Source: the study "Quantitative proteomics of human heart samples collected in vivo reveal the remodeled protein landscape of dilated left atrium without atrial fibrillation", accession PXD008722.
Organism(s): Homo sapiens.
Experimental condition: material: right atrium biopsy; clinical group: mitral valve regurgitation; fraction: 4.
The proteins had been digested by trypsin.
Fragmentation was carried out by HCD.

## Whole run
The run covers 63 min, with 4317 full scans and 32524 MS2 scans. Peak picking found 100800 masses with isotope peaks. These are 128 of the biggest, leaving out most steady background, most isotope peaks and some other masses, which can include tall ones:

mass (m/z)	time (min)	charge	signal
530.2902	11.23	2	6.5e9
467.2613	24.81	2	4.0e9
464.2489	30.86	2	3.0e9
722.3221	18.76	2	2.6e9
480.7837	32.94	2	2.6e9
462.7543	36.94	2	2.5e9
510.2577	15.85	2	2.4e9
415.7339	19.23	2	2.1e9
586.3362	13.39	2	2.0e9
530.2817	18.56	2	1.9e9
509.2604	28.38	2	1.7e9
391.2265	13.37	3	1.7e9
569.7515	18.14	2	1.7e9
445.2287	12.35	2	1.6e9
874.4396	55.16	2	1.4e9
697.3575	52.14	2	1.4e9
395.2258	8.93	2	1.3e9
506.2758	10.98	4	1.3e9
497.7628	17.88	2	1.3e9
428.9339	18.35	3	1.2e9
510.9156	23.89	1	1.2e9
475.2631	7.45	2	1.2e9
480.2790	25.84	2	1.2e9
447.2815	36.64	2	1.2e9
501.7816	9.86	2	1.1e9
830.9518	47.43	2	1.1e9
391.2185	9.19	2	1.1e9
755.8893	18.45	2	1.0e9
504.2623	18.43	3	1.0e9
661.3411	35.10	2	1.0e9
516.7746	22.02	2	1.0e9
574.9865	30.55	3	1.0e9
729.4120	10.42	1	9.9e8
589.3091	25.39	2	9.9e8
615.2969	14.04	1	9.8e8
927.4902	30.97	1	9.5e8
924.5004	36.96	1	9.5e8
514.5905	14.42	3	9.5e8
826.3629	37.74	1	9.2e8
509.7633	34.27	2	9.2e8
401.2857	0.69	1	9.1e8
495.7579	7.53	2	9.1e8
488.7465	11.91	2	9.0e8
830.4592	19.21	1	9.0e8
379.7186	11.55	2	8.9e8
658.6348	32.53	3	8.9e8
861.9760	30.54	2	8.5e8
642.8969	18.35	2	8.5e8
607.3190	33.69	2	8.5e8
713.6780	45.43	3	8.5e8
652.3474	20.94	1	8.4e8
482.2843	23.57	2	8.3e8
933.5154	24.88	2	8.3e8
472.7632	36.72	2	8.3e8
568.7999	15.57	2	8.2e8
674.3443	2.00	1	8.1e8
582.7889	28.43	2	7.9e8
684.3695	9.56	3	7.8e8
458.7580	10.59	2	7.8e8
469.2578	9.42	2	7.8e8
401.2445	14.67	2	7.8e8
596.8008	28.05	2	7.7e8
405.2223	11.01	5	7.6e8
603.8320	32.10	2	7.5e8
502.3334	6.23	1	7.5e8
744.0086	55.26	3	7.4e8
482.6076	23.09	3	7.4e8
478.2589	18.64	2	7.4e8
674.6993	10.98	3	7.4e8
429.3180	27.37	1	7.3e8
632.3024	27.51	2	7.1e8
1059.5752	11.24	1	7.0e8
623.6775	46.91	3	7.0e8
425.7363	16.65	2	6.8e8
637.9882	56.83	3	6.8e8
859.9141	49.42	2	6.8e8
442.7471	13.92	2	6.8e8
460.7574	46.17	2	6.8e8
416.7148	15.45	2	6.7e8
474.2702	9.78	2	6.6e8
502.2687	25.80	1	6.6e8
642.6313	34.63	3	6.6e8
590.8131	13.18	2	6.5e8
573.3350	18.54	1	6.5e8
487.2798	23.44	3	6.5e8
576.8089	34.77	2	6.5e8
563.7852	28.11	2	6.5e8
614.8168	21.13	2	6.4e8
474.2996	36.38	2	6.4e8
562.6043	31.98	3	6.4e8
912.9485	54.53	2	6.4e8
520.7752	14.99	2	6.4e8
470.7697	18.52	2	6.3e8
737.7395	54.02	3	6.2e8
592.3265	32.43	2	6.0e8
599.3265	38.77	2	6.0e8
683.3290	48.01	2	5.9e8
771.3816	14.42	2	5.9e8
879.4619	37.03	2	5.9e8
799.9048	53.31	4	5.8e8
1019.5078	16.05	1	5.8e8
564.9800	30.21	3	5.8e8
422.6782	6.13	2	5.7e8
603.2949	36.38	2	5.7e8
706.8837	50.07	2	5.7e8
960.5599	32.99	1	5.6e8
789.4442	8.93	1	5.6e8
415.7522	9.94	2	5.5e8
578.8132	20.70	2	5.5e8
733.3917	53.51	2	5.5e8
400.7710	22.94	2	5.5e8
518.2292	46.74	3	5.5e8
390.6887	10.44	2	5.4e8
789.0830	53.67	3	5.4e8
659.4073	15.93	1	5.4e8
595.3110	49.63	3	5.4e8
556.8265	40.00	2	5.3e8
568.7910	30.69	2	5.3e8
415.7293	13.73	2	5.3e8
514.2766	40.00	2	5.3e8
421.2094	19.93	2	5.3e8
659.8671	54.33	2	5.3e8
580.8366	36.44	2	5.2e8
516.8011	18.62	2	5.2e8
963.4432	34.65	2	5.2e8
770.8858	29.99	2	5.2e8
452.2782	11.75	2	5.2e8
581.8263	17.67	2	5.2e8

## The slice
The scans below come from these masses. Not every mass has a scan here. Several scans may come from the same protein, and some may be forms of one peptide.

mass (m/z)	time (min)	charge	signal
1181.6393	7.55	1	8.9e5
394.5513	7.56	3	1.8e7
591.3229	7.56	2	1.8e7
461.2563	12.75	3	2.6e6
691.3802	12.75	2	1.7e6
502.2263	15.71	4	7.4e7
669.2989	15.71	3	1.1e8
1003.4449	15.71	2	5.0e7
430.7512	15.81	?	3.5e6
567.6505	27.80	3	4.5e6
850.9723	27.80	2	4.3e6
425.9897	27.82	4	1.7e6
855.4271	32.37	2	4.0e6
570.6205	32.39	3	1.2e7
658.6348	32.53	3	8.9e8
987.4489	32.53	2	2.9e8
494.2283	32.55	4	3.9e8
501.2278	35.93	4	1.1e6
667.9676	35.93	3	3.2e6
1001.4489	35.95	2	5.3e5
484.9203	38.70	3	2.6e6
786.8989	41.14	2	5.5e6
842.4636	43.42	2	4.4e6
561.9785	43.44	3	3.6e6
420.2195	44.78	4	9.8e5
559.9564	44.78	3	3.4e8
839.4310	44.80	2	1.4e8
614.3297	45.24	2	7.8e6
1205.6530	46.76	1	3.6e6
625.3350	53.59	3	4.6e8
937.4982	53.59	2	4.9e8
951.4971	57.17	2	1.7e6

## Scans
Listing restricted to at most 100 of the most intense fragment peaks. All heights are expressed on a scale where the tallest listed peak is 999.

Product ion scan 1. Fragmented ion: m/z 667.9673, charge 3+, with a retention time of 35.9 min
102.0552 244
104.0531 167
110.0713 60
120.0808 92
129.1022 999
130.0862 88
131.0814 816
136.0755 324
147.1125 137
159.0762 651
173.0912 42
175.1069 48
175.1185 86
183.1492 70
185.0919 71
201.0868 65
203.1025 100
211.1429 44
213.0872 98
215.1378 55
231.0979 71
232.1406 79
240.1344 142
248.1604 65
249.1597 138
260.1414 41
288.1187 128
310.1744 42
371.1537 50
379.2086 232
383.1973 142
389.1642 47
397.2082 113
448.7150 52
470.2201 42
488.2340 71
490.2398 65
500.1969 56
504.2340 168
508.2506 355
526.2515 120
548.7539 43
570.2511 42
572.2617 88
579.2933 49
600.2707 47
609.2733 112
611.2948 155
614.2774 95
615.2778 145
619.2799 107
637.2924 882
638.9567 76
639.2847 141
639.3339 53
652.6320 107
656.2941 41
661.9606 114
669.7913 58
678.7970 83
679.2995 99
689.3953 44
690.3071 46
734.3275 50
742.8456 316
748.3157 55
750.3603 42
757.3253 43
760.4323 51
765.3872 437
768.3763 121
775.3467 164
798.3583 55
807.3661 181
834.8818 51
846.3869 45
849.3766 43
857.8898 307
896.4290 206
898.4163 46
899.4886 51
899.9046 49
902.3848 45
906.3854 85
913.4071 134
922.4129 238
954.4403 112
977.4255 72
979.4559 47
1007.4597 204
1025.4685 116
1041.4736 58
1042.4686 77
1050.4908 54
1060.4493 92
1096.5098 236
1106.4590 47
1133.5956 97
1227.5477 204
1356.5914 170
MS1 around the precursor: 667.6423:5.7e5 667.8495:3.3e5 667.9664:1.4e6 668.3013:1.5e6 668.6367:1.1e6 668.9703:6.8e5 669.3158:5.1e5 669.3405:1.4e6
Proposed sequence: SAETEKEMAT(+27.99)MKEEFGR (prob. 90%)
Source protein: Myosin-6 (MYH6, P13533)
Peak labels:
102.0552	imm E
104.0531	imm M
120.0808	imm F
131.0814	a2
159.0762	b2
173.0912	int(AE-CO)
175.1185	y1
201.0868	int(AE)
203.1025	int(ET-CO)
213.0872	int(ET-H2O)
231.0979	int(ET)
232.1406	y2
260.1414	int(MK)
288.1187	b3
371.1537	b4-H2O
379.2086	y3
383.1973	y6++
389.1642	b4
448.7150	y7++
488.2340	int(ETEK)
490.2398	y4-H2O
500.1969	b5-H2O
504.2340	y8-H2O++
508.2506	y4
548.7539	y9++
572.2617	y14+++
614.2774	y10++
615.2778	y15+++
619.2799	y5-H2O
637.2924	y5
638.9567	y16+++
661.9606	precursor-H2O+++
669.7913	y11-H2O++
678.7970	y11++
679.2995	y11++ iso1
734.3275	y12-NH3++
742.8456	y12++
765.3872	y6
775.3467	b7
798.3583	y13-H2O++
807.3661	y13++
849.3766	y14-NH3++
857.8898	y14++
896.4290	y7
906.3854	b8
913.4071	y15-H2O++
922.4129	y15++
977.4255	b9
1007.4597	y8-H2O
1025.4685	y8
1096.5098	y9
1106.4590	b10
1227.5477	y10
1356.5914	y11

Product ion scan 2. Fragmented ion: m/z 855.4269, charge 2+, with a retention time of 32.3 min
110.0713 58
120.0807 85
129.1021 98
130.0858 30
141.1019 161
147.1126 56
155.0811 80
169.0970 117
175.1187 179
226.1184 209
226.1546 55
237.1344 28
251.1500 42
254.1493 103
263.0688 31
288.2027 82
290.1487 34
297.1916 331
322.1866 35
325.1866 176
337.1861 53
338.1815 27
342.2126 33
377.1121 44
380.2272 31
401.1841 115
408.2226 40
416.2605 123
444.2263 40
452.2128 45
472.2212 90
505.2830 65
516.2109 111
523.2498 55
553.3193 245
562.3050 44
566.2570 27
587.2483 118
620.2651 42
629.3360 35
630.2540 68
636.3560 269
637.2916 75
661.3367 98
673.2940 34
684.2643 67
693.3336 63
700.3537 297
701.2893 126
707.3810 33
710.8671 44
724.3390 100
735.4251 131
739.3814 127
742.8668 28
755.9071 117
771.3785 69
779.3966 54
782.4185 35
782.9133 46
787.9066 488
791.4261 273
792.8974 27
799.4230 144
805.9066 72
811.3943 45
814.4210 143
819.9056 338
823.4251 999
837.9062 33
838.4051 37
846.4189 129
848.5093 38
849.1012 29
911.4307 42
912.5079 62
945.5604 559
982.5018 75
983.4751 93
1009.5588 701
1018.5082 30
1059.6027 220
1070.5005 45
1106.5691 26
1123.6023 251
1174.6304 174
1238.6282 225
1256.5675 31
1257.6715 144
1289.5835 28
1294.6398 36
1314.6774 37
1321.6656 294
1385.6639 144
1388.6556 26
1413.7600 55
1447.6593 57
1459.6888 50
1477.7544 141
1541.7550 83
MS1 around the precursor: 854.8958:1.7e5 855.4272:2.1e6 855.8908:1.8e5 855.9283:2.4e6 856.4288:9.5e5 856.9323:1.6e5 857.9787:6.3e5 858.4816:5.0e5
Proposed sequence: APGVM(+15.99)DNPLVM(+15.99)HQLR (prob. 99%)
Source protein: Myosin-6 (MYH6, P13533)
Peak labels:
110.0713	imm H
141.1019	a2
169.0970	b2
175.1187	y1
226.1184	b3
254.1493	int(PGV)
288.2027	y2
297.1916	a4
325.1866	b4
377.1121	int(M(+15.99)DN)
401.1841	int(PGVM(+15.99))
408.2226	b5-CH4SO
416.2605	y3
444.2263	a5
472.2212	b5
505.2830	y8++
516.2109	int(PGVM(+15.99)D)
523.2498	b6-CH4SO
553.3193	y4
562.3050	y9++
587.2483	b6
630.2540	int(PGVM(+15.99)DN)
636.3560	y5-CH4SO
637.2916	b7-CH4SO
661.3367	y11-CH4SO++
673.2940	a7
684.2643	b7-NH3
693.3336	y11++
700.3537	y5
701.2893	b7
710.8671	y12-CH4SO++
735.4251	y6-CH4SO
739.3814	y13-CH4SO++
742.8668	y12++
771.3785	y13++
787.9066	y14-CH4SO++
799.4230	y6
811.3943	y14-NH3++
819.9056	y14++
823.4251	precursor-CH4SO++
846.4189	precursor-H2O++
848.5093	y7-CH4SO
911.4307	b9
912.5079	y7
945.5604	y8-CH4SO
1009.5588	y8
1059.6027	y9-CH4SO
1106.5691	y9-NH3
1123.6023	y9
1174.6304	y10-CH4SO
1238.6282	y10
1321.6656	y11-CH4SO
1385.6639	y11
1477.7544	y13-CH4SO
1541.7550	y13

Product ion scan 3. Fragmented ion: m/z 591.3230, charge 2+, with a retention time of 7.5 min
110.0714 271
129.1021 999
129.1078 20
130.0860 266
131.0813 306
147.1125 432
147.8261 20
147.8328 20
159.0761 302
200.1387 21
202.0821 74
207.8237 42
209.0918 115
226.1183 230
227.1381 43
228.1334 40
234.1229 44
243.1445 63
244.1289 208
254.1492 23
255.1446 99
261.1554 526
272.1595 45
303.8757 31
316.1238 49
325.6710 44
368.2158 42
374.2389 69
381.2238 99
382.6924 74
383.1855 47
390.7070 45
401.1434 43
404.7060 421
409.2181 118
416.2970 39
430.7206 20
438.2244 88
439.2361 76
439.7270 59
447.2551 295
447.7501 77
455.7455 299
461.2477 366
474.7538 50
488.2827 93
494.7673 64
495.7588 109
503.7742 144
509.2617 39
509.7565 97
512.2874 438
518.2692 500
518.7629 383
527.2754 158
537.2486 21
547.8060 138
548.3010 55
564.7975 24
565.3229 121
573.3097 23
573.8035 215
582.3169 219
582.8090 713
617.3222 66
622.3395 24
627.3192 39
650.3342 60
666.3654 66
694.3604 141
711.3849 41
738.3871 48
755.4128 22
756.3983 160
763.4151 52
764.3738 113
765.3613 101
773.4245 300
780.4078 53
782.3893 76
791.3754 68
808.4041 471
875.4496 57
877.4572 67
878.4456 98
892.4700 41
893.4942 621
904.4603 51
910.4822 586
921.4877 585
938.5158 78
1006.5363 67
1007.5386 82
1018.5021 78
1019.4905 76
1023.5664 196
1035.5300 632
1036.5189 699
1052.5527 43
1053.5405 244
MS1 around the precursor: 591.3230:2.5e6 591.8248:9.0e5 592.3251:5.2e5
Proposed sequence: SALHRENLNK (prob. 99%)
Source protein: Myosin-6 (MYH6, P13533) (or a close relative)
Peak labels:
110.0714	imm H
129.1021	y1-H2O
130.0860	y1-NH3
131.0813	a2
147.1125	y1
159.0761	b2
200.1387	int(NL-CO)
228.1334	int(NL)
243.1445	y2-H2O
244.1289	y2-NH3
254.1492	b3-H2O
261.1554	y2
272.1595	b3
374.2389	y3
381.2238	a4
404.7060	b7++
409.2181	b4
455.7455	y7++
461.2477	b8++
488.2827	y4
503.7742	y8-NH3++
509.2617	b9-H2O++
509.7565	b9-NH3++
512.2874	y8++
518.2692	b9++
537.2486	int(HREN)
547.8060	y9++
565.3229	b5
582.3169	precursor-H2O++
582.8090	precursor-NH3++
617.3222	y5
666.3654	a6
694.3604	b6
755.4128	y6-H2O
756.3983	y6-NH3
773.4245	y6
780.4078	a7
791.3754	b7-NH3
808.4041	b7
892.4700	y7-H2O
893.4942	a8
904.4603	b8-NH3
910.4822	y7
921.4877	b8
1006.5363	y8-NH3
1007.5386	a9
1018.5021	b9-NH3
1023.5664	y8
1035.5300	b9

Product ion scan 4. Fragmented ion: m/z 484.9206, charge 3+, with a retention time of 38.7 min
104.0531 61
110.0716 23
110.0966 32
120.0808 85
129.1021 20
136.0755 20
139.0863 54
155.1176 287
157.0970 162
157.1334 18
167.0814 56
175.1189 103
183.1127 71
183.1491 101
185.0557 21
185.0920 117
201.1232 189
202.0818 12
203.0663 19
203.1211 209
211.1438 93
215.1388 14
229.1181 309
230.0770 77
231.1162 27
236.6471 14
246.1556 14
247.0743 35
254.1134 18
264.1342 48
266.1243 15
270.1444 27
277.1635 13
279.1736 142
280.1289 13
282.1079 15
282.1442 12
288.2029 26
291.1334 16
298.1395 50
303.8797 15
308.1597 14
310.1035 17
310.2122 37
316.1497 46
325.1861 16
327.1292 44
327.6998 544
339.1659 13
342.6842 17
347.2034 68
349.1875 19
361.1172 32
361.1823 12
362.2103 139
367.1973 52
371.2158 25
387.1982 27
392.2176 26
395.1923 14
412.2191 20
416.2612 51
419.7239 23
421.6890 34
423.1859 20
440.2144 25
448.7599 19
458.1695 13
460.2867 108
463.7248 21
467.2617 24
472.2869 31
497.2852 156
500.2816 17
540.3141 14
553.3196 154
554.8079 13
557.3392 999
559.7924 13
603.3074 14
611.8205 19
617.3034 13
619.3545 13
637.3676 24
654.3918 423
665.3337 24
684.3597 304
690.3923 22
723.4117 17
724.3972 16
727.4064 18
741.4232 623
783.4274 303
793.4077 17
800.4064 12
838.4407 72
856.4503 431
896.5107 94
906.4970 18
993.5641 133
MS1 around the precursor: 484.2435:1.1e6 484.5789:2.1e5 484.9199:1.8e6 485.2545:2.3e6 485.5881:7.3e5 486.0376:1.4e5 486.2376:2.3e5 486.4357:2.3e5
Against scan 2, the neutral mass is about 257.10 Da lighter. The peaks in common include scan 2's y1, y2, y3 and y4.
Proposed sequence: VMDNPLVMHQLR (prob. 99%)
Source protein: Myosin-6 (MYH6, P13533) (or a close relative)
Peak labels:
104.0531	imm M
110.0716	imm H
175.1189	y1
203.1211	a2
231.1162	b2
277.1635	y4++
288.2029	y2
310.2122	int(PLV)
325.1861	int(NPL)
327.1292	int(DNP)
342.6842	y5++
361.1172	int(MDN)
392.2176	y6++
416.2612	y3
440.2144	int(DNPL)
448.7599	y7++
458.1695	int(MDNP)
497.2852	y8++
553.3196	y4
603.3074	y10-NH3++
611.8205	y10++
684.3597	y5
783.4274	y6
896.5107	y7
993.5641	y8

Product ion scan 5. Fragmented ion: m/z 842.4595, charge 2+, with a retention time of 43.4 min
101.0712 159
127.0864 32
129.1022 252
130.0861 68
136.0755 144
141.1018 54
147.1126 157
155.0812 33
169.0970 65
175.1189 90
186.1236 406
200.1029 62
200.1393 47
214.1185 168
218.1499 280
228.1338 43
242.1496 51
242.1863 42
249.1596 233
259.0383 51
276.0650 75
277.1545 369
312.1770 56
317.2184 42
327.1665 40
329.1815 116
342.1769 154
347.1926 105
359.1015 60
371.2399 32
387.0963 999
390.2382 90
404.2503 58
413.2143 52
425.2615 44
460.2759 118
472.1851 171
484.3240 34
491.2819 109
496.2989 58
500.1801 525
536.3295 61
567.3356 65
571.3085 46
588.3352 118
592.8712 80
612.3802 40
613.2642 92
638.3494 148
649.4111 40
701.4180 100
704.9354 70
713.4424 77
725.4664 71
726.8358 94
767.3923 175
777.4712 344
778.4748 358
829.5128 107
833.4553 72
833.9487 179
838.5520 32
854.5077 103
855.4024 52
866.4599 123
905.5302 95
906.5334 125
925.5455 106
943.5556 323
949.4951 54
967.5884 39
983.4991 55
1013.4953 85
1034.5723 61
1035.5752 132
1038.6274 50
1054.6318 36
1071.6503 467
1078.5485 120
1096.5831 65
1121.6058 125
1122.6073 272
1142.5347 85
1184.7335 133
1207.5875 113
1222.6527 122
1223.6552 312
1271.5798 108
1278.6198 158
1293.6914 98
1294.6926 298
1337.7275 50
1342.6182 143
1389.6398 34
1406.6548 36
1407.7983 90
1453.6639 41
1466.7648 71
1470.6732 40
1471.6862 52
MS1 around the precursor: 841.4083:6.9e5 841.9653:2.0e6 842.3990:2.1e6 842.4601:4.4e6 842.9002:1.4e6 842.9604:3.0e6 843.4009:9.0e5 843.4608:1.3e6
Proposed sequence: C(+57.02)DQ(-17.03)LIKNKIQLEAK (prob. 75%); anything else (prob. 25%)
Source protein: Myosin-6 (MYH6, P13533) (or a close relative), if the peptide is right
Peak labels:
101.0712	imm Q
129.1022	y1-H2O
130.0861	y1-NH3
147.1126	y1
200.1393	y2-H2O
218.1499	y2
276.0650	b2
329.1815	y3-H2O
347.1926	y3
359.1015	a3
371.2399	int(KNK)
387.0963	b3
460.2759	y4
472.1851	a4
484.3240	int(IKNK)
500.1801	b4
536.3295	y9++
571.3085	y5-NH3
588.3352	y5
592.8712	y10++
613.2642	b5
649.4111	y11++
701.4180	y6
704.9354	y12++
829.5128	y7
833.4553	precursor-H2O++
833.9487	precursor-NH3++
855.4024	b7
925.5455	y8-H2O
943.5556	y8
983.4991	b8
1054.6318	y9-NH3
1071.6503	y9
1096.5831	b9
1184.7335	y10
1337.7275	b11
1466.7648	b12

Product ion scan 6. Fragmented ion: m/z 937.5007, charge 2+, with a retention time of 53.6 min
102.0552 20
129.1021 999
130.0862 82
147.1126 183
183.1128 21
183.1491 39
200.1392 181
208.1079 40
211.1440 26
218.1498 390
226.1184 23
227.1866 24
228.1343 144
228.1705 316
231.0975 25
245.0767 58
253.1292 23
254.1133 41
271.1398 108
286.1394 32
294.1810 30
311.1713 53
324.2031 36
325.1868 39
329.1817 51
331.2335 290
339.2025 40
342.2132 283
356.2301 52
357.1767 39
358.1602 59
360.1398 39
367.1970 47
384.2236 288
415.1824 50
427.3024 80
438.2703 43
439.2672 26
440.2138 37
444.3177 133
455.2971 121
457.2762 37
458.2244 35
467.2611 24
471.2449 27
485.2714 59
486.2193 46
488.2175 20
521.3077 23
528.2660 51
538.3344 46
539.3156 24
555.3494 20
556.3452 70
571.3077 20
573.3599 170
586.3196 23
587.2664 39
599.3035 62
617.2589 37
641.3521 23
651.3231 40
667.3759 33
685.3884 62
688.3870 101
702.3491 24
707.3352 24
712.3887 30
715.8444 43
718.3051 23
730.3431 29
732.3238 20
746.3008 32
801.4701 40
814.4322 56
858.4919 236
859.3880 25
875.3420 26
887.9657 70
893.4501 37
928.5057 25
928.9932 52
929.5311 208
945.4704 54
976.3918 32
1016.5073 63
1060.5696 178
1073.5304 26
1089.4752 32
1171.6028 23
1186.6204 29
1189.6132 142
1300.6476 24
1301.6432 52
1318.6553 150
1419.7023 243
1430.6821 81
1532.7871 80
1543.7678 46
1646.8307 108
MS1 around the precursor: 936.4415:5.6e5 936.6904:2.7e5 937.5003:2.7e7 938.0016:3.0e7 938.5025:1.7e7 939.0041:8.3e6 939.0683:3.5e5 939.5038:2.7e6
Proposed sequence: VKNLTEEMAGLDEIIAK (prob. 99%)
Source protein: Myosin-6 (MYH6, P13533) (or a close relative)
Peak labels:
102.0552	imm E
129.1021	y1-H2O
130.0862	y1-NH3
147.1126	y1
200.1392	y2-H2O
211.1440	b2-NH3
218.1498	y2
228.1343	int(NL)
228.1705	b2
231.0975	int(TE)
245.0767	int(DE)
286.1394	int(GLD)
311.1713	int(NLT-H2O)
324.2031	b3-H2O
325.1868	b3-NH3
329.1817	int(NLT)
331.2335	y3
342.2132	b3
356.2301	int(KNL)
357.1767	int(AGLD)
358.1602	int(LDE)
360.1398	int(TEE)
415.1824	int(GLDE)
427.3024	a4
438.2703	b4-NH3
444.3177	y4
455.2971	b4
457.2762	int(KNLT)
458.2244	int(NLTE)
471.2449	int(LDEI)
528.2660	b10-H2O++
538.3344	b5-H2O
539.3156	b5-NH3
555.3494	y5-H2O
556.3452	b5
573.3599	y5
651.3231	b12++
667.3759	b6-H2O
685.3884	b6
688.3870	y6
707.3352	b13-NH3++
715.8444	b13++
801.4701	y7
814.4322	b7
858.4919	y8
887.9657	y16++
928.9932	precursor-NH3++
929.5311	y9
945.4704	b8
1016.5073	b9
1060.5696	y10
1073.5304	b10
1171.6028	y11-H2O
1186.6204	b11
1189.6132	y11
1300.6476	y12-H2O
1301.6432	b12
1318.6553	y12
1419.7023	y13
1430.6821	b13
1532.7871	y14
1543.7678	b14
1646.8307	y15

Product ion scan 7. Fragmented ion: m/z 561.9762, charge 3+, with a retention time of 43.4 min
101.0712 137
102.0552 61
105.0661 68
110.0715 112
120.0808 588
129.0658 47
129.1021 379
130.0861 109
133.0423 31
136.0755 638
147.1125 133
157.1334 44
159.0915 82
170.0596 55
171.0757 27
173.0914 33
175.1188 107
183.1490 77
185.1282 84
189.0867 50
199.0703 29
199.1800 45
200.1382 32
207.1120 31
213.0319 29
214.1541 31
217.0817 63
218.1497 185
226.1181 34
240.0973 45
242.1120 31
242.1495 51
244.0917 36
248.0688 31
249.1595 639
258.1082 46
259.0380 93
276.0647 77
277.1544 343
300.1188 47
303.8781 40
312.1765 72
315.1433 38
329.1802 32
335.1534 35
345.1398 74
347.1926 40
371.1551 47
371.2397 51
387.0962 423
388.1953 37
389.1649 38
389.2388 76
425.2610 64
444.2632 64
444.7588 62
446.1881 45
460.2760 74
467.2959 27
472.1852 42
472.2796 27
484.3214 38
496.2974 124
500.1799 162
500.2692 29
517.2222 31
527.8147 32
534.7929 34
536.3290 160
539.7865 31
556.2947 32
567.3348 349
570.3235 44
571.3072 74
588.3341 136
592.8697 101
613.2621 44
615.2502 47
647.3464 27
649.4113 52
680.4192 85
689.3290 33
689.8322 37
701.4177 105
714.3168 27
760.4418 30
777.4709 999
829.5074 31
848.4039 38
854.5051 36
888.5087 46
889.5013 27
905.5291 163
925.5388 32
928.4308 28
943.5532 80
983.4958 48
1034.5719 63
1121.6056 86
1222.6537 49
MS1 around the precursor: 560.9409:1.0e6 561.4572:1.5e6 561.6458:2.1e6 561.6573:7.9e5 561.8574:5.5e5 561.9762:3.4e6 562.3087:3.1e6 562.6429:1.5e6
Proposed sequence: C(+39.99)DQLIKNKIQLEAK (prob. 75%); anything else (prob. 25%)
Source protein: Myosin-6 (MYH6, P13533) (or a close relative), if the peptide is right
Peak labels:
101.0712	imm Q
102.0552	imm E
129.1021	y1-H2O
130.0861	y1-NH3
147.1125	y1
200.1382	y2-H2O
218.1497	y2
259.0380	b2
329.1802	y3-H2O
347.1926	y3
371.2397	int(KNK)
387.0962	b3
460.2760	y4
472.1852	a4
472.2796	y8++
484.3214	int(IKNK)
500.1799	b4
527.8147	y9-NH3++
536.3290	y9++
539.7865	b9-H2O++
556.2947	precursor-NH3+++
570.3235	y5-H2O
571.3072	y5-NH3
588.3341	y5
592.8697	y10++
613.2621	b5
649.4113	y11++
701.4177	y6
829.5074	y7
925.5388	y8-H2O
943.5532	y8
983.4958	b8

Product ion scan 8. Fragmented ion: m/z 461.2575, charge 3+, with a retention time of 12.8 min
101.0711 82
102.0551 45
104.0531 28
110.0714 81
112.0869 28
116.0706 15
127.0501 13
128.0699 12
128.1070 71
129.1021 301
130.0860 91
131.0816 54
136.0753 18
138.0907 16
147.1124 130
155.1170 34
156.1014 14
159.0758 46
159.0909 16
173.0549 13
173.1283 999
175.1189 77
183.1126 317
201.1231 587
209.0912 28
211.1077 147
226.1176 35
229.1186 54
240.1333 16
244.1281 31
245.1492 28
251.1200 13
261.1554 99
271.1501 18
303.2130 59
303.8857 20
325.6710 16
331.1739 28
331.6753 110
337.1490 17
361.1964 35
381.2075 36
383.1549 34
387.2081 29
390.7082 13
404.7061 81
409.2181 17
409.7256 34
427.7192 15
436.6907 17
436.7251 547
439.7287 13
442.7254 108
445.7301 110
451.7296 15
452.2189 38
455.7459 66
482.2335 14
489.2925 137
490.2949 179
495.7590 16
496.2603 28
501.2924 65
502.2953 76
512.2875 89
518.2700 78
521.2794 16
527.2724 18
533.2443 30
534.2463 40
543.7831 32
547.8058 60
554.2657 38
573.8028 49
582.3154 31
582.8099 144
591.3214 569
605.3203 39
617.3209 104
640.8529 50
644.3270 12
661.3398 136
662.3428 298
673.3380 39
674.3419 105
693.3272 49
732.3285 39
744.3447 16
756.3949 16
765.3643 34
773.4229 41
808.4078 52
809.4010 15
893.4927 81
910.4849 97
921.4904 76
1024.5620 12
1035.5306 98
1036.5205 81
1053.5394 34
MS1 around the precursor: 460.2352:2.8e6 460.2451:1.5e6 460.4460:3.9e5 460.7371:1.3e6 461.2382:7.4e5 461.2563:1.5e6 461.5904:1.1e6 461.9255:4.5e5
Relative to scan 3, the neutral mass is about 200.12 Da heavier. The peaks in common include that scan's y1, y2, y5, y6, y7, y7++, y8++ and y9++.
Proposed sequence: TVSALHRENLNK (prob. 99%)
Source protein: Myosin-6 (MYH6, P13533) (or a close relative)
Peak labels:
102.0551	imm E
110.0714	imm H
112.0869	imm R-NH3
129.1021	y1-H2O
130.0860	y1-NH3
131.0816	y2++
147.1124	y1
159.0758	int(SA)
173.1283	a2
183.1126	b2-H2O
201.1231	b2
244.1281	y2-NH3
261.1554	y2
409.2181	int(SALH)
455.7459	y7++
495.7590	b9-H2O++
512.2875	y8++
547.8058	y9++
582.3154	y10-H2O++
582.8099	y10-NH3++
591.3214	y10++
617.3209	y5
640.8529	y11++
756.3949	y6-NH3
773.4229	y6
910.4849	y7

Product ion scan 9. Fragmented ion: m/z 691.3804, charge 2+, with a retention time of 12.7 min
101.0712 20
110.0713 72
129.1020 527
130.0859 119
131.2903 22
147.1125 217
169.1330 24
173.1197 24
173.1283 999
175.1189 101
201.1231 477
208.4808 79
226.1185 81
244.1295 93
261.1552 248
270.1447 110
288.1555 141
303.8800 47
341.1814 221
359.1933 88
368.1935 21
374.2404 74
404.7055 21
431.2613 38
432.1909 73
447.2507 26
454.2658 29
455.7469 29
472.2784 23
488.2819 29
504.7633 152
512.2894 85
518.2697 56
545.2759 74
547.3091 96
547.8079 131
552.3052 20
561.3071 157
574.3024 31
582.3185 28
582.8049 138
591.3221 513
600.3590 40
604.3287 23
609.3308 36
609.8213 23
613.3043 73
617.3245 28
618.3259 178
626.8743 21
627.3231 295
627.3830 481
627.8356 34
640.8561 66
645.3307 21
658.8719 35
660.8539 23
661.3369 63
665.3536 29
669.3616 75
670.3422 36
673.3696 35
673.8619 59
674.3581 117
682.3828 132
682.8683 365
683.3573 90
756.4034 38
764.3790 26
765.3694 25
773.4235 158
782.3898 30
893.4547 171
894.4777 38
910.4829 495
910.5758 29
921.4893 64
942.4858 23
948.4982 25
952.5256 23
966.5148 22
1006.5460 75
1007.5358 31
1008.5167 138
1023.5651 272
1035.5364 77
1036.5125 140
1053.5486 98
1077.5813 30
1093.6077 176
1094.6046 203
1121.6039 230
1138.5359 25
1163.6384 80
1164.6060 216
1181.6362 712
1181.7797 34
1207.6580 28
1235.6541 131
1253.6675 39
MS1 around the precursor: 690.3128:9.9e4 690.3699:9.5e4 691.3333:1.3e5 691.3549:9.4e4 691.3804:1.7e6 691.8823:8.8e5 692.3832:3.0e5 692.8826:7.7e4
The same neutral mass as scan 8, at another charge and at about the same time. The peaks in common include scan 8's y5, y6, y7, y7++, y8++, y9++, y10++ and y11++.
Proposed sequence: TVSALHRENLNK (prob. 99%)
Source protein: Myosin-6 (MYH6, P13533) (or a close relative)
Peak labels:
110.0713	imm H
129.1020	y1-H2O
130.0859	y1-NH3
147.1125	y1
173.1283	a2
201.1231	b2
244.1295	y2-NH3
261.1552	y2
270.1447	b3-H2O
288.1555	b3
341.1814	b4-H2O
359.1933	b4
374.2404	y3
454.2658	b5-H2O
455.7469	y7++
472.2784	b5
488.2819	y4
504.7633	b9++
512.2894	y8++
547.8079	y9++
552.3052	b10-H2O++
561.3071	b10++
582.3185	y10-H2O++
582.8049	y10-NH3++
591.3221	y10++
609.3308	b6
609.8213	b11-NH3++
617.3245	y5
618.3259	b11++
640.8561	y11++
682.3828	precursor-H2O++
682.8683	precursor-NH3++
756.4034	y6-NH3
773.4235	y6
893.4547	y7-NH3
894.4777	b8
910.4829	y7
1006.5460	y8-NH3
1008.5167	b9
1023.5651	y8
1077.5813	y9-NH3
1093.6077	a10
1094.6046	y9
1121.6039	b10
1163.6384	y10-H2O
1164.6060	y10-NH3
1181.6362	y10
1207.6580	a11
1235.6541	b11

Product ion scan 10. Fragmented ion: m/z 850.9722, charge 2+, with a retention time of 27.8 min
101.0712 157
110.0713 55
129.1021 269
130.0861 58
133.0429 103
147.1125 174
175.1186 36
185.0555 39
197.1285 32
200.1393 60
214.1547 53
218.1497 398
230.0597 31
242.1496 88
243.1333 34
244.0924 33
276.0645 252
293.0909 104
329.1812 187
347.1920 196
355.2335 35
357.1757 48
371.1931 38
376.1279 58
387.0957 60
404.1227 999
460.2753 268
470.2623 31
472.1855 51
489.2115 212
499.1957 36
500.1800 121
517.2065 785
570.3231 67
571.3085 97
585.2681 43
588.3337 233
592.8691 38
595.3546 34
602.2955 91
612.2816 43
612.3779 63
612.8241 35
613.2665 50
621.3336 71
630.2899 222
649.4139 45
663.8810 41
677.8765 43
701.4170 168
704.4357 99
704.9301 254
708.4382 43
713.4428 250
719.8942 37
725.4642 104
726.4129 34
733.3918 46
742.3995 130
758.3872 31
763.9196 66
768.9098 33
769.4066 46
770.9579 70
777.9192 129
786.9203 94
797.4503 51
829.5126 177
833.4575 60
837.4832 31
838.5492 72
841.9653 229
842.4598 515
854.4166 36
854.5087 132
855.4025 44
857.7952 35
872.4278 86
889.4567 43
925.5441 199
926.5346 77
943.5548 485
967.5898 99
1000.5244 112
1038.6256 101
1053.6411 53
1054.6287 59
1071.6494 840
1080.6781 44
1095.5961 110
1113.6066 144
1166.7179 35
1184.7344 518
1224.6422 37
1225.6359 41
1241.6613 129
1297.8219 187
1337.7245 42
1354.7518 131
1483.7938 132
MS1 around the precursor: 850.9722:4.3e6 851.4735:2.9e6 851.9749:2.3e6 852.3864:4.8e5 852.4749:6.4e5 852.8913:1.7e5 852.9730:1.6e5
Proposed sequence: C(+57.02)DQLIKNKIQLEAK (prob. 99%)
Source protein: Myosin-6 (MYH6, P13533) (or a close relative)
Peak labels:
101.0712	imm Q
129.1021	y1-H2O
130.0861	y1-NH3
133.0429	a1
147.1125	y1
200.1393	y2-H2O
214.1547	int(QL-CO)
218.1497	y2
242.1496	int(QL)
243.1333	int(LE)
244.0924	int(DQ)
276.0645	b2
329.1812	y3-H2O
347.1920	y3
355.2335	int(QLI)
357.1757	int(DQL)
371.1931	int(QLE)
376.1279	a3
387.0957	b3-NH3
404.1227	b3
460.2753	y4
470.2623	int(DQLI)
489.2115	a4
499.1957	b4-H2O
500.1800	b4-NH3
517.2065	b4
570.3231	y5-H2O
571.3085	y5-NH3
588.3337	y5
592.8691	y10++
602.2955	a5
612.2816	b5-H2O
612.8241	b10-NH3++
613.2665	b5-NH3
621.3336	b10++
630.2899	b5
649.4139	y11++
677.8765	b11++
701.4170	y6
704.4357	y12-H2O++
704.9301	y12-NH3++
713.4428	y12++
733.3918	b12-H2O++
742.3995	b12++
758.3872	b6
768.9098	b13-H2O++
769.4066	b13-NH3++
770.9579	y13++
777.9192	b13++
829.5126	y7
841.9653	precursor-H2O++
842.4598	precursor-NH3++
854.4166	b7-H2O
855.4025	b7-NH3
872.4278	b7
925.5441	y8-H2O
926.5346	y8-NH3
943.5548	y8
1000.5244	b8
1053.6411	y9-H2O
1054.6287	y9-NH3
1071.6494	y9
1095.5961	b9-H2O
1113.6066	b9
1166.7179	y10-H2O
1184.7344	y10
1224.6422	b10-NH3
1225.6359	b10-NH3 iso1
1241.6613	b10
1297.8219	y11
1337.7245	b11-NH3
1354.7518	b11
1483.7938	b12

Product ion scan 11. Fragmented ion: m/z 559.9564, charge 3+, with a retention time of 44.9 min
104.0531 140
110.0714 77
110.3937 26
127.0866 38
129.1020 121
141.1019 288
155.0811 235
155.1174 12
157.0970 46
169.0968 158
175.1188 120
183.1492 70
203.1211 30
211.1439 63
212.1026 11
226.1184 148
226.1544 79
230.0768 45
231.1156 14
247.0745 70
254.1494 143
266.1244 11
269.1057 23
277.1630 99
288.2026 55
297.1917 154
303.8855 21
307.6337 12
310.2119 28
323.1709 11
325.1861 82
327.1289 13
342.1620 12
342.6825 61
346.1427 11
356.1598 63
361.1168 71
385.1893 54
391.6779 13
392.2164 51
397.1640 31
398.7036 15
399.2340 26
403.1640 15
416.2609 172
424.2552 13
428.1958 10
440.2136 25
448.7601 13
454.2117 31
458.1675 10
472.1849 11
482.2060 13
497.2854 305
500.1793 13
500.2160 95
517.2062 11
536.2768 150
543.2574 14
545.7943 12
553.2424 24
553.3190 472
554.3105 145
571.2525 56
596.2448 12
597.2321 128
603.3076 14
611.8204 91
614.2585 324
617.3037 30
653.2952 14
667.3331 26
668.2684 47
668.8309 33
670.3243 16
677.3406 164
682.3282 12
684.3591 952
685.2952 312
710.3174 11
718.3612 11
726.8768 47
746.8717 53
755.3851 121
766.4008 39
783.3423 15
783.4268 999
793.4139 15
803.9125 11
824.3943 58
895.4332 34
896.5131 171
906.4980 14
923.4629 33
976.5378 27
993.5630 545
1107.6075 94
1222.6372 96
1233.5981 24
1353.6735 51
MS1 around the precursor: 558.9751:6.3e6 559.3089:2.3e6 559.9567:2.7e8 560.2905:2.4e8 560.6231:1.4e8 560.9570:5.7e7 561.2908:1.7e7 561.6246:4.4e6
Against scan 2, the neutral mass is about 31.99 Da lighter. Recurring here: that scan's b2, b3, b4, y1, y2, y3 and y4. Shifted by that mass, divided by the ion's charge: scan 2's y11 to 1353.6735, y11++ to 677.3406, y12++ to 726.8768, y13++ to 755.3851, y14++ to 803.9125.
Proposed sequence: APGVMDNPLVMHQLR (prob. 99%)
Source protein: Myosin-6 (MYH6, P13533)
Peak labels:
104.0531	imm M
110.0714	imm H
127.0866	int(PG-CO)
129.1020	int(GV-CO)
141.1019	a2
155.0811	int(PG)
157.0970	int(GV)
169.0968	b2
175.1188	y1
183.1492	int(PL-CO)
203.1211	int(VM-CO)
211.1439	int(PL)
212.1026	int(NP)
226.1184	b3
230.0768	int(DN)
231.1156	int(VM)
247.0745	int(MD)
254.1494	int(PGV)
266.1244	int(HQ)
269.1057	int(MH)
277.1630	y4++
288.2026	y2
297.1917	a4
310.2119	int(PLV)
325.1861	b4
327.1289	int(DNP)
342.6825	y5++
346.1427	int(VMD)
361.1168	int(MDN)
385.1893	int(PGVM)
392.2164	y6++
397.1640	int(MHQ)
399.2340	y3-NH3
403.1640	int(GVMD)
416.2609	y3
424.2552	int(NPLV)
440.2136	int(DNPL)
448.7601	y7++
458.1675	int(MDNP)
497.2854	y8++
500.2160	int(PGVMD)
536.2768	y14+++
543.2574	a6
545.7943	y9-NH3++
553.2424	b6-H2O
553.3190	y4
554.3105	y9++
571.2525	b6
603.3076	y10-NH3++
611.8204	y10++
614.2585	int(PGVMDN)
667.3331	y5-NH3
668.2684	b7-NH3
668.8309	y11-NH3++
677.3406	y11++
684.3591	y5
685.2952	b7
718.3612	y12-NH3++
726.8768	y12++
746.8717	y13-NH3++
755.3851	y13++
766.4008	y6-NH3
783.4268	y6
803.9125	y14++
895.4332	b9
896.5131	y7
976.5378	y8-NH3
993.5630	y8
1107.6075	y9
1222.6372	y10
1353.6735	y11

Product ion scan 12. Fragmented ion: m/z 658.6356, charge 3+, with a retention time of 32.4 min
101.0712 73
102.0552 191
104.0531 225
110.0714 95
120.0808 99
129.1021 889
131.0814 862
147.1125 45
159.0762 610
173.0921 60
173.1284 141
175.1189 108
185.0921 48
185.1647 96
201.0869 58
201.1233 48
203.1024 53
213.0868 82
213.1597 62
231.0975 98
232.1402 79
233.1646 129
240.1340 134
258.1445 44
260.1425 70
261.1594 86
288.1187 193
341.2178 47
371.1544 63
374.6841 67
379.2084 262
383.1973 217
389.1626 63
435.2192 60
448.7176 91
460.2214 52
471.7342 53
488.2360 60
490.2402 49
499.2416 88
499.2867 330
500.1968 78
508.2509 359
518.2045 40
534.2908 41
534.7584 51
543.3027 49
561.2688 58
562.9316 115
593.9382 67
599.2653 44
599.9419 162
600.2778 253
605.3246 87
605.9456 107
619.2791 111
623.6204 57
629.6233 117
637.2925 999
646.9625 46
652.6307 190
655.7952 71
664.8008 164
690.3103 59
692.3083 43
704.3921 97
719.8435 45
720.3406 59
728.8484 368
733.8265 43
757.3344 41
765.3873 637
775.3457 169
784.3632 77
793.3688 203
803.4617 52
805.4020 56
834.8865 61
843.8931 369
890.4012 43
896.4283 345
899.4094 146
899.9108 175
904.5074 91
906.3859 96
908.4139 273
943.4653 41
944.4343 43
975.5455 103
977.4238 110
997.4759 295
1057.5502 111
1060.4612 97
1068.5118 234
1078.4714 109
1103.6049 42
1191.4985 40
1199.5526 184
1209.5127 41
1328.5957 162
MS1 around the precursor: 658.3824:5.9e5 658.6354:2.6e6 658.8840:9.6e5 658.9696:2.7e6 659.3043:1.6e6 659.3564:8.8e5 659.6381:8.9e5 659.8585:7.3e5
Compared with scan 1, this peptide measures about 28.00 Da lighter. Recurring here: that scan's y2, y3, y4, y5, y6, y6++, y7 and y7++. Moved by the same mass, divided by the ion's charge: scan 1's b10 to 1078.4714, y8 to 997.4759, y9 to 1068.5118, y9++ to 534.7584, y10 to 1199.5526.
Proposed sequence: SAETEKEMATMKEEFGR (prob. 99%)
Source protein: Myosin-6 (MYH6, P13533)
Peak labels:
102.0552	imm E
104.0531	imm M
120.0808	imm F
131.0814	a2
159.0762	b2
173.0921	int(AT)
175.1189	y1
201.0869	int(AE)
203.1024	int(ET-CO)
213.0868	int(ET-H2O)
231.0975	int(ET)
232.1402	y2
240.1340	int(EK-H2O)
258.1445	int(EK)
260.1425	int(MK)
288.1187	b3
371.1544	b4-H2O
374.6841	y6-NH3++
379.2084	y3
383.1973	y6++
389.1626	b4
448.7176	y7++
460.2214	int(KEMA)
488.2360	int(ETEK)
490.2402	y4-H2O
499.2416	y8++
500.1968	b5-H2O
508.2509	y4
518.2045	b5
534.7584	y9++
562.9316	y14+++
600.2778	y10++
605.9456	y15+++
619.2791	y5-H2O
629.6233	y16+++
637.2925	y5
652.6307	precursor-H2O+++
655.7952	y11-H2O++
664.8008	y11++
719.8435	y12-H2O++
720.3406	y12-NH3++
728.8484	y12++
733.8265	b13++
757.3344	b7-H2O
765.3873	y6
775.3457	b7
784.3632	y13-H2O++
793.3688	y13++
834.8865	y14-H2O++
843.8931	y14++
896.4283	y7
899.4094	y15-H2O++
899.9108	y15-H2O++ iso1
906.3859	b8
908.4139	y15++
977.4238	b9
997.4759	y8
1060.4612	b10-H2O
1068.5118	y9
1078.4714	b10
1191.4985	b11-H2O
1199.5526	y10
1209.5127	b11
1328.5957	y11
Probably mixed in: VLQATVVAVGSGSK, charge 2, m/z 658.38; its peaks: y1 147.1125, b2 213.1597, b3 341.2178, y5 435.2192, y6 534.2908, y7 605.3246, y8 704.3921, y9 803.4617, y10 904.5074, y11 975.5455, y12 1103.6049

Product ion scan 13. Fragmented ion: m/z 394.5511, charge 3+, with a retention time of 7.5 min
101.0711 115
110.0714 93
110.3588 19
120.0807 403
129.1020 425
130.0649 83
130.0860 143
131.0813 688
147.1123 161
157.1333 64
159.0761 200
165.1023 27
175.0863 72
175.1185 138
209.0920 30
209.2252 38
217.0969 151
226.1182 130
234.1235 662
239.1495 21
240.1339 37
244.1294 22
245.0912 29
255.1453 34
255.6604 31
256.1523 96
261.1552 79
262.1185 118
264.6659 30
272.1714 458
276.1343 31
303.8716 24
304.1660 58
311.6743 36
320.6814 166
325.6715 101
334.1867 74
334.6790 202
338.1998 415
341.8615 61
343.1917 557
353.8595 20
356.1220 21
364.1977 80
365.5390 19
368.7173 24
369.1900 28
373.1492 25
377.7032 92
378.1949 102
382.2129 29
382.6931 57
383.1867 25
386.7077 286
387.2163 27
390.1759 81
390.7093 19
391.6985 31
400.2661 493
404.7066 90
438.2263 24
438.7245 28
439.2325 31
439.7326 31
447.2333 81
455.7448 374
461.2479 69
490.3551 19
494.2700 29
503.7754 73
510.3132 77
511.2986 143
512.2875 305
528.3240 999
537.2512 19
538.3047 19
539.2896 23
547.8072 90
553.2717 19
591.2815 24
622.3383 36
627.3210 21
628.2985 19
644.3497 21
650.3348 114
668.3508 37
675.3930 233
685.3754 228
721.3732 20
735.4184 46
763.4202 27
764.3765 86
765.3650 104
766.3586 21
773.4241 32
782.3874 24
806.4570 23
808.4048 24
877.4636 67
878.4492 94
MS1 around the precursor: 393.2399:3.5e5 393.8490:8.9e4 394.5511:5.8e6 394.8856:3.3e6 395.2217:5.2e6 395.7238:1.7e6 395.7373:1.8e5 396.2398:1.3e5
The same neutral mass as scan 3, at another charge and at about the same time. The peaks in common include scan 3's b7++, b8++, y1, y2, y6, y7++, y8++ and y9++.
Proposed sequence: SALHRENLNK (prob. 99%)
Source protein: Myosin-6 (MYH6, P13533) (or a close relative)
Peak labels:
110.0714	imm H
129.1020	y1-H2O
130.0860	y1-NH3
131.0813	y2++
147.1123	y1
159.0761	b2
244.1294	y2-NH3
261.1552	y2
304.1660	y7+++
341.8615	y8+++
365.5390	y9+++
387.2163	y6++
404.7066	b7++
447.2333	y7-NH3++
455.7448	y7++
461.2479	b8++
503.7754	y8-NH3++
512.2875	y8++
537.2512	int(HREN)
539.2896	y9-NH3++
547.8072	y9++
773.4241	y6
808.4048	b7

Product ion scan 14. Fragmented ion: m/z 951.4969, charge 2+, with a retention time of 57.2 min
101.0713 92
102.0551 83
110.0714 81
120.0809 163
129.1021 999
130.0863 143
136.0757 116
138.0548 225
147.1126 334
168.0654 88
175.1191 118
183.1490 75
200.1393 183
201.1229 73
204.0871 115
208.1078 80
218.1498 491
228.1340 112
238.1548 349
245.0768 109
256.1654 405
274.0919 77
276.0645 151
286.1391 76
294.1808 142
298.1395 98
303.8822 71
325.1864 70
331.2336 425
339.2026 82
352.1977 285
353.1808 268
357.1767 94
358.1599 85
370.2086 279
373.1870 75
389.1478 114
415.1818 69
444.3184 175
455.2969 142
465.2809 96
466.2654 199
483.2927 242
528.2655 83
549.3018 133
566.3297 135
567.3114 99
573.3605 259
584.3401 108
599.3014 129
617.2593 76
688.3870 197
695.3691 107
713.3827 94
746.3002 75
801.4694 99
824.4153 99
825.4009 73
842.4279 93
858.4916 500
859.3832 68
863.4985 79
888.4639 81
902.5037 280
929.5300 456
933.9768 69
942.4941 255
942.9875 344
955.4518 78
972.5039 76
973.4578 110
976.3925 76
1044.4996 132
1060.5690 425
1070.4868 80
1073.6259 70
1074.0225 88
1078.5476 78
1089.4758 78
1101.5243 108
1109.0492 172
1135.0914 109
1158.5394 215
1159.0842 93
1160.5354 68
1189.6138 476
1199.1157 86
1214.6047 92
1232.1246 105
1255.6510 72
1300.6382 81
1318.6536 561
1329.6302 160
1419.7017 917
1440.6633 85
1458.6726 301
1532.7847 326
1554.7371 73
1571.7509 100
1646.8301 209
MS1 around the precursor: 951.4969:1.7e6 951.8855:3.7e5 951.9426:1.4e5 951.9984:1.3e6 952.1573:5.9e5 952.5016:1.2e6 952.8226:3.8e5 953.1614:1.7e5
Compared with scan 6, the neutral mass is about 27.99 Da heavier. Shared peaks include that scan's y8, y9, y10, y11, y12, y13, y14 and y15. Moved by the same mass: scan 6's b2 to 256.1654, b3 to 370.2086, b4 to 483.2927, b5 to 584.3401, b6 to 713.3827.
Proposed sequence: (+27.99)-VKNLTEEMAGLDEIIAK (prob. 85%); anything else (prob. 15%)
Source protein: Myosin-6 (MYH6, P13533) (or a close relative)
Peak labels:
102.0551	imm E
129.1021	y1-H2O
130.0863	y1-NH3
147.1126	y1
200.1393	y2-H2O
201.1229	y2-NH3
218.1498	y2
228.1340	int(NL)
238.1548	b2-H2O
245.0768	int(DE)
256.1654	b2
286.1391	int(GLD)
331.2336	y3
352.1977	b3-H2O
353.1808	b3-NH3
357.1767	int(AGLD)
358.1599	int(LDE)
370.2086	b3
373.1870	int(MAGL)
389.1478	int(EMAG)
415.1818	int(GLDE)
444.3184	y4
455.2969	a4
465.2809	b4-H2O
466.2654	b4-NH3
483.2927	b4
566.3297	b5-H2O
567.3114	b5-NH3
573.3605	y5
584.3401	b5
688.3870	y6
695.3691	b6-H2O
713.3827	b6
801.4694	y7
824.4153	b7-H2O
825.4009	b7-NH3
842.4279	b7
858.4916	y8
929.5300	y9
942.4941	precursor-H2O++
942.9875	precursor-NH3++
955.4518	b8-H2O
973.4578	b8
1044.4996	b9
1060.5690	y10
1101.5243	b10
1189.6138	y11
1214.6047	b11
1300.6382	y12-H2O
1318.6536	y12
1329.6302	b12
1419.7017	y13
1440.6633	b13-H2O
1458.6726	b13
1532.7847	y14
1554.7371	b14-NH3
1571.7509	b14
1646.8301	y15

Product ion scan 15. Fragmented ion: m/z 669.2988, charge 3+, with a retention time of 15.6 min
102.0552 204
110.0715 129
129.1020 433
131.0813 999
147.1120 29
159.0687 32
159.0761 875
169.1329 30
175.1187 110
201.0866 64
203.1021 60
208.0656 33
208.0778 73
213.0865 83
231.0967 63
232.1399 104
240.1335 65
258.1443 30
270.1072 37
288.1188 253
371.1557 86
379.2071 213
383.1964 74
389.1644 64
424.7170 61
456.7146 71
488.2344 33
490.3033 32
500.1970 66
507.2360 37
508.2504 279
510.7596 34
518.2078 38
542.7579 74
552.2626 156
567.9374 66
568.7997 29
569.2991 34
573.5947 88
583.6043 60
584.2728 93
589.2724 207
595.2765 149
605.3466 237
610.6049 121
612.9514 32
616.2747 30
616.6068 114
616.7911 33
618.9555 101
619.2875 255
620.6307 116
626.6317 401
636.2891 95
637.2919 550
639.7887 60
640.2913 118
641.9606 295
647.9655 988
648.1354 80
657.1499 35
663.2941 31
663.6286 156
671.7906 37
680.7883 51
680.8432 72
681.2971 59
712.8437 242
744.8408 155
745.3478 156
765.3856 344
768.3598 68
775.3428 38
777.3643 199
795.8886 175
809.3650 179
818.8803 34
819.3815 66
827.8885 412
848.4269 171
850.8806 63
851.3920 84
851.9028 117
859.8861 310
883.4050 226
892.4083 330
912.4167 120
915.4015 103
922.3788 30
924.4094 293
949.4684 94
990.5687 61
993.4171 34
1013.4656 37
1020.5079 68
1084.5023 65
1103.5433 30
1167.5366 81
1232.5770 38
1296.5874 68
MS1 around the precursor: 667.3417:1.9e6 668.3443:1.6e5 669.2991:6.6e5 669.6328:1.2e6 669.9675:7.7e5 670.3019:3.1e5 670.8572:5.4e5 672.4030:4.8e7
Relative to scan 12, the neutral mass is about 31.99 Da heavier. Recurring here: scan 12's b7, y1, y2, y3, y4, y5, y6 and y6++. Moved by the same mass, divided by the ion's charge: scan 12's y10++ to 616.2747, y11++ to 680.7883, y12++ to 744.8408, y13++ to 809.3650, y14++ to 859.8861.
Proposed sequence: SAETEKEM(+15.99)ATM(+15.99)KEEFGR (prob. 99%)
Source protein: Myosin-6 (MYH6, P13533)
Peak labels:
102.0552	imm E
131.0813	a2
159.0761	b2
175.1187	y1
201.0866	int(AE)
203.1021	int(ET-CO)
213.0865	int(ET-H2O)
231.0967	int(ET)
232.1399	y2
240.1335	int(EK-H2O)
258.1443	int(EK)
270.1072	b3-H2O
288.1188	b3
371.1557	b4-H2O
379.2071	y3
383.1964	y6++
389.1644	b4
424.7170	y7-CH4SO++
456.7146	y7++
488.2344	int(ETEK)
500.1970	b5-H2O
507.2360	y8++
508.2504	y4
510.7596	y9-CH4SO++
518.2078	b5
542.7579	y9++
573.5947	y14+++
584.2728	y10-CH4SO++
616.2747	y10++
616.6068	y15+++
619.2875	y5-H2O
637.2919	y5
640.2913	y16+++
647.9655	precursor-CH4SO+++
663.2941	precursor-H2O+++
663.6286	precursor-NH3+++
671.7906	y11-H2O++
680.7883	y11++
712.8437	y12-CH4SO++
744.8408	y12++
745.3478	y12++ iso1
765.3856	y6
775.3428	b7
777.3643	y13-CH4SO++
809.3650	y13++
827.8885	y14-CH4SO++
848.4269	y7-CH4SO
850.8806	y14-H2O++
859.8861	y14++
892.4083	y15-CH4SO++
912.4167	y7
915.4015	y15-H2O++
922.3788	b8
924.4094	y15++
949.4684	y8-CH4SO
993.4171	b9
1013.4656	y8
1020.5079	y9-CH4SO
1084.5023	y9
1167.5366	y10-CH4SO
1296.5874	y11-CH4SO

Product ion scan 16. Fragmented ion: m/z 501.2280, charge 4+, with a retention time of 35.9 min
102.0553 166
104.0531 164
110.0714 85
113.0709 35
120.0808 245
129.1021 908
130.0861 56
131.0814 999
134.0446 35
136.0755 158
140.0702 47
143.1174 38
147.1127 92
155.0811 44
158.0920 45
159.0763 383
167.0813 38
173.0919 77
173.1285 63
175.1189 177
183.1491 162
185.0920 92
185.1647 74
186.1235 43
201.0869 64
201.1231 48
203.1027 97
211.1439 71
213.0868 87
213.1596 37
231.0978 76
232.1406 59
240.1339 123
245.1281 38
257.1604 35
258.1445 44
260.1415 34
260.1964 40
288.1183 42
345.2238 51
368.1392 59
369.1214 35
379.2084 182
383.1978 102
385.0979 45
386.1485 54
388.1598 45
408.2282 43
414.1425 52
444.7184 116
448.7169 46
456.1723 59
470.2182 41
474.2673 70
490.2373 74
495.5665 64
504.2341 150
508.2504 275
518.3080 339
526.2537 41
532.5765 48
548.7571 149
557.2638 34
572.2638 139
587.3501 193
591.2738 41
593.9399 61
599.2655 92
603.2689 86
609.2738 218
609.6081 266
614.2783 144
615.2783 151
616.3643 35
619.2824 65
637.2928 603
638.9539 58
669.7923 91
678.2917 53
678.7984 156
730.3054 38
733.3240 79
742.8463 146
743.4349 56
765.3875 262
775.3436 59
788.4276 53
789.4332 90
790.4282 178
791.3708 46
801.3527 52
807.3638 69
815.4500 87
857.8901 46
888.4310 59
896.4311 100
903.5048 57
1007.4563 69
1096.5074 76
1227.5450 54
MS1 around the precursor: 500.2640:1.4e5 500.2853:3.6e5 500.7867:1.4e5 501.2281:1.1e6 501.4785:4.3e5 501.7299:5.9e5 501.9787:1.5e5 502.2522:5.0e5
Same neutral mass as scan 1, at another charge and at about the same time. The peaks in common include scan 1's y10++, y11++, y12++, y13++, y14++, y14+++, y15+++ and y16+++.
Proposed sequence: SAETEKEMAT(+27.99)MKEEFGR (prob. 90%)
Source protein: Myosin-6 (MYH6, P13533)
Peak labels:
102.0553	imm E
104.0531	imm M
120.0808	imm F
131.0814	a2
158.0920	y1-NH3
159.0763	b2
173.0919	int(AE-CO)
175.1189	y1
201.0869	int(AE)
203.1027	int(ET-CO)
213.0868	int(ET-H2O)
231.0978	int(ET)
232.1406	y2
240.1339	int(EK-H2O)
258.1445	int(EK)
260.1415	int(MK)
288.1183	b3
379.2084	y3
383.1978	y6++
448.7169	y7++
490.2373	y4-H2O
495.5665	y12+++
504.2341	y8-H2O++
508.2504	y4
548.7571	y9++
572.2638	y14+++
614.2783	y10++
615.2783	y15+++
619.2824	y5-H2O
637.2928	y5
638.9539	y16+++
669.7923	y11-H2O++
678.7984	y11++
742.8463	y12++
765.3875	y6
775.3436	b7
807.3638	y13++
857.8901	y14++
896.4311	y7
1007.4563	y8-H2O
1096.5074	y9
1227.5450	y10

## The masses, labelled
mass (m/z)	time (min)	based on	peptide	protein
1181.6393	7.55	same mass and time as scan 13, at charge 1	SALHRENLNK	MYH6 (or a close relative)
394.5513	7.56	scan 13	SALHRENLNK	MYH6 (or a close relative)
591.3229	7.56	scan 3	SALHRENLNK	MYH6 (or a close relative)
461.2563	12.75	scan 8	TVSALHRENLNK	MYH6 (or a close relative)
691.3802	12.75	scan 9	TVSALHRENLNK	MYH6 (or a close relative)
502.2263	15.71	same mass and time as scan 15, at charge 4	SAETEKEM(+15.99)ATM(+15.99)KEEFGR	MYH6
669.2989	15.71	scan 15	SAETEKEM(+15.99)ATM(+15.99)KEEFGR	MYH6
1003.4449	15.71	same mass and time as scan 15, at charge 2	SAETEKEM(+15.99)ATM(+15.99)KEEFGR	MYH6
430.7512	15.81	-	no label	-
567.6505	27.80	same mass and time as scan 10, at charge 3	C(+57.02)DQLIKNKIQLEAK	MYH6 (or a close relative)
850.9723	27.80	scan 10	C(+57.02)DQLIKNKIQLEAK	MYH6 (or a close relative)
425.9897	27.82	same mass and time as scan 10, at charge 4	C(+57.02)DQLIKNKIQLEAK	MYH6 (or a close relative)
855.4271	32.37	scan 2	APGVM(+15.99)DNPLVM(+15.99)HQLR	MYH6
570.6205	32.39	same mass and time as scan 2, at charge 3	APGVM(+15.99)DNPLVM(+15.99)HQLR	MYH6
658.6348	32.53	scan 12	SAETEKEMATMKEEFGR	MYH6
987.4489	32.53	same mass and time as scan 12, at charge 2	SAETEKEMATMKEEFGR	MYH6
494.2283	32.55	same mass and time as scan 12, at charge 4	SAETEKEMATMKEEFGR	MYH6
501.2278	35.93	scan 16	SAETEKEMAT(+27.99)MKEEFGR	MYH6
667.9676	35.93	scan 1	SAETEKEMAT(+27.99)MKEEFGR	MYH6
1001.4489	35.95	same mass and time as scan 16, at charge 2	SAETEKEMAT(+27.99)MKEEFGR	MYH6
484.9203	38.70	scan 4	VMDNPLVMHQLR	MYH6 (or a close relative)
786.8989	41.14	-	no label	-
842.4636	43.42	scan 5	C(+57.02)DQ(-17.03)LIKNKIQLEAK (uncertain)	MYH6 (or a close relative), if the peptide is right
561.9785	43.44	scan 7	C(+39.99)DQLIKNKIQLEAK (uncertain)	MYH6 (or a close relative), if the peptide is right
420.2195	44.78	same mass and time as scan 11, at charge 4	APGVMDNPLVMHQLR	MYH6
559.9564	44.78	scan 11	APGVMDNPLVMHQLR	MYH6
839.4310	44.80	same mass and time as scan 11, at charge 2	APGVMDNPLVMHQLR	MYH6
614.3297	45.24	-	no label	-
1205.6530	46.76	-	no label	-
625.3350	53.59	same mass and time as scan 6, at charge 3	VKNLTEEMAGLDEIIAK	MYH6 (or a close relative)
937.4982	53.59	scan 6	VKNLTEEMAGLDEIIAK	MYH6 (or a close relative)
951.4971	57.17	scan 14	(+27.99)-VKNLTEEMAGLDEIIAK	MYH6 (or a close relative)

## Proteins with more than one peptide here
- Scans 1, 2, 3, 4, 6, 8, 9, 10, 11, 12, 13, 14, 15 and 16: 7 peptides of Myosin-6 (MYH6, P13533). These scans cover residues 648-659, 682-696, 844-860, 907-920 and 977-993 of its 1939 residues. 5 of the peptides could also come from a close relative. Scans 5 and 7 may belong here too.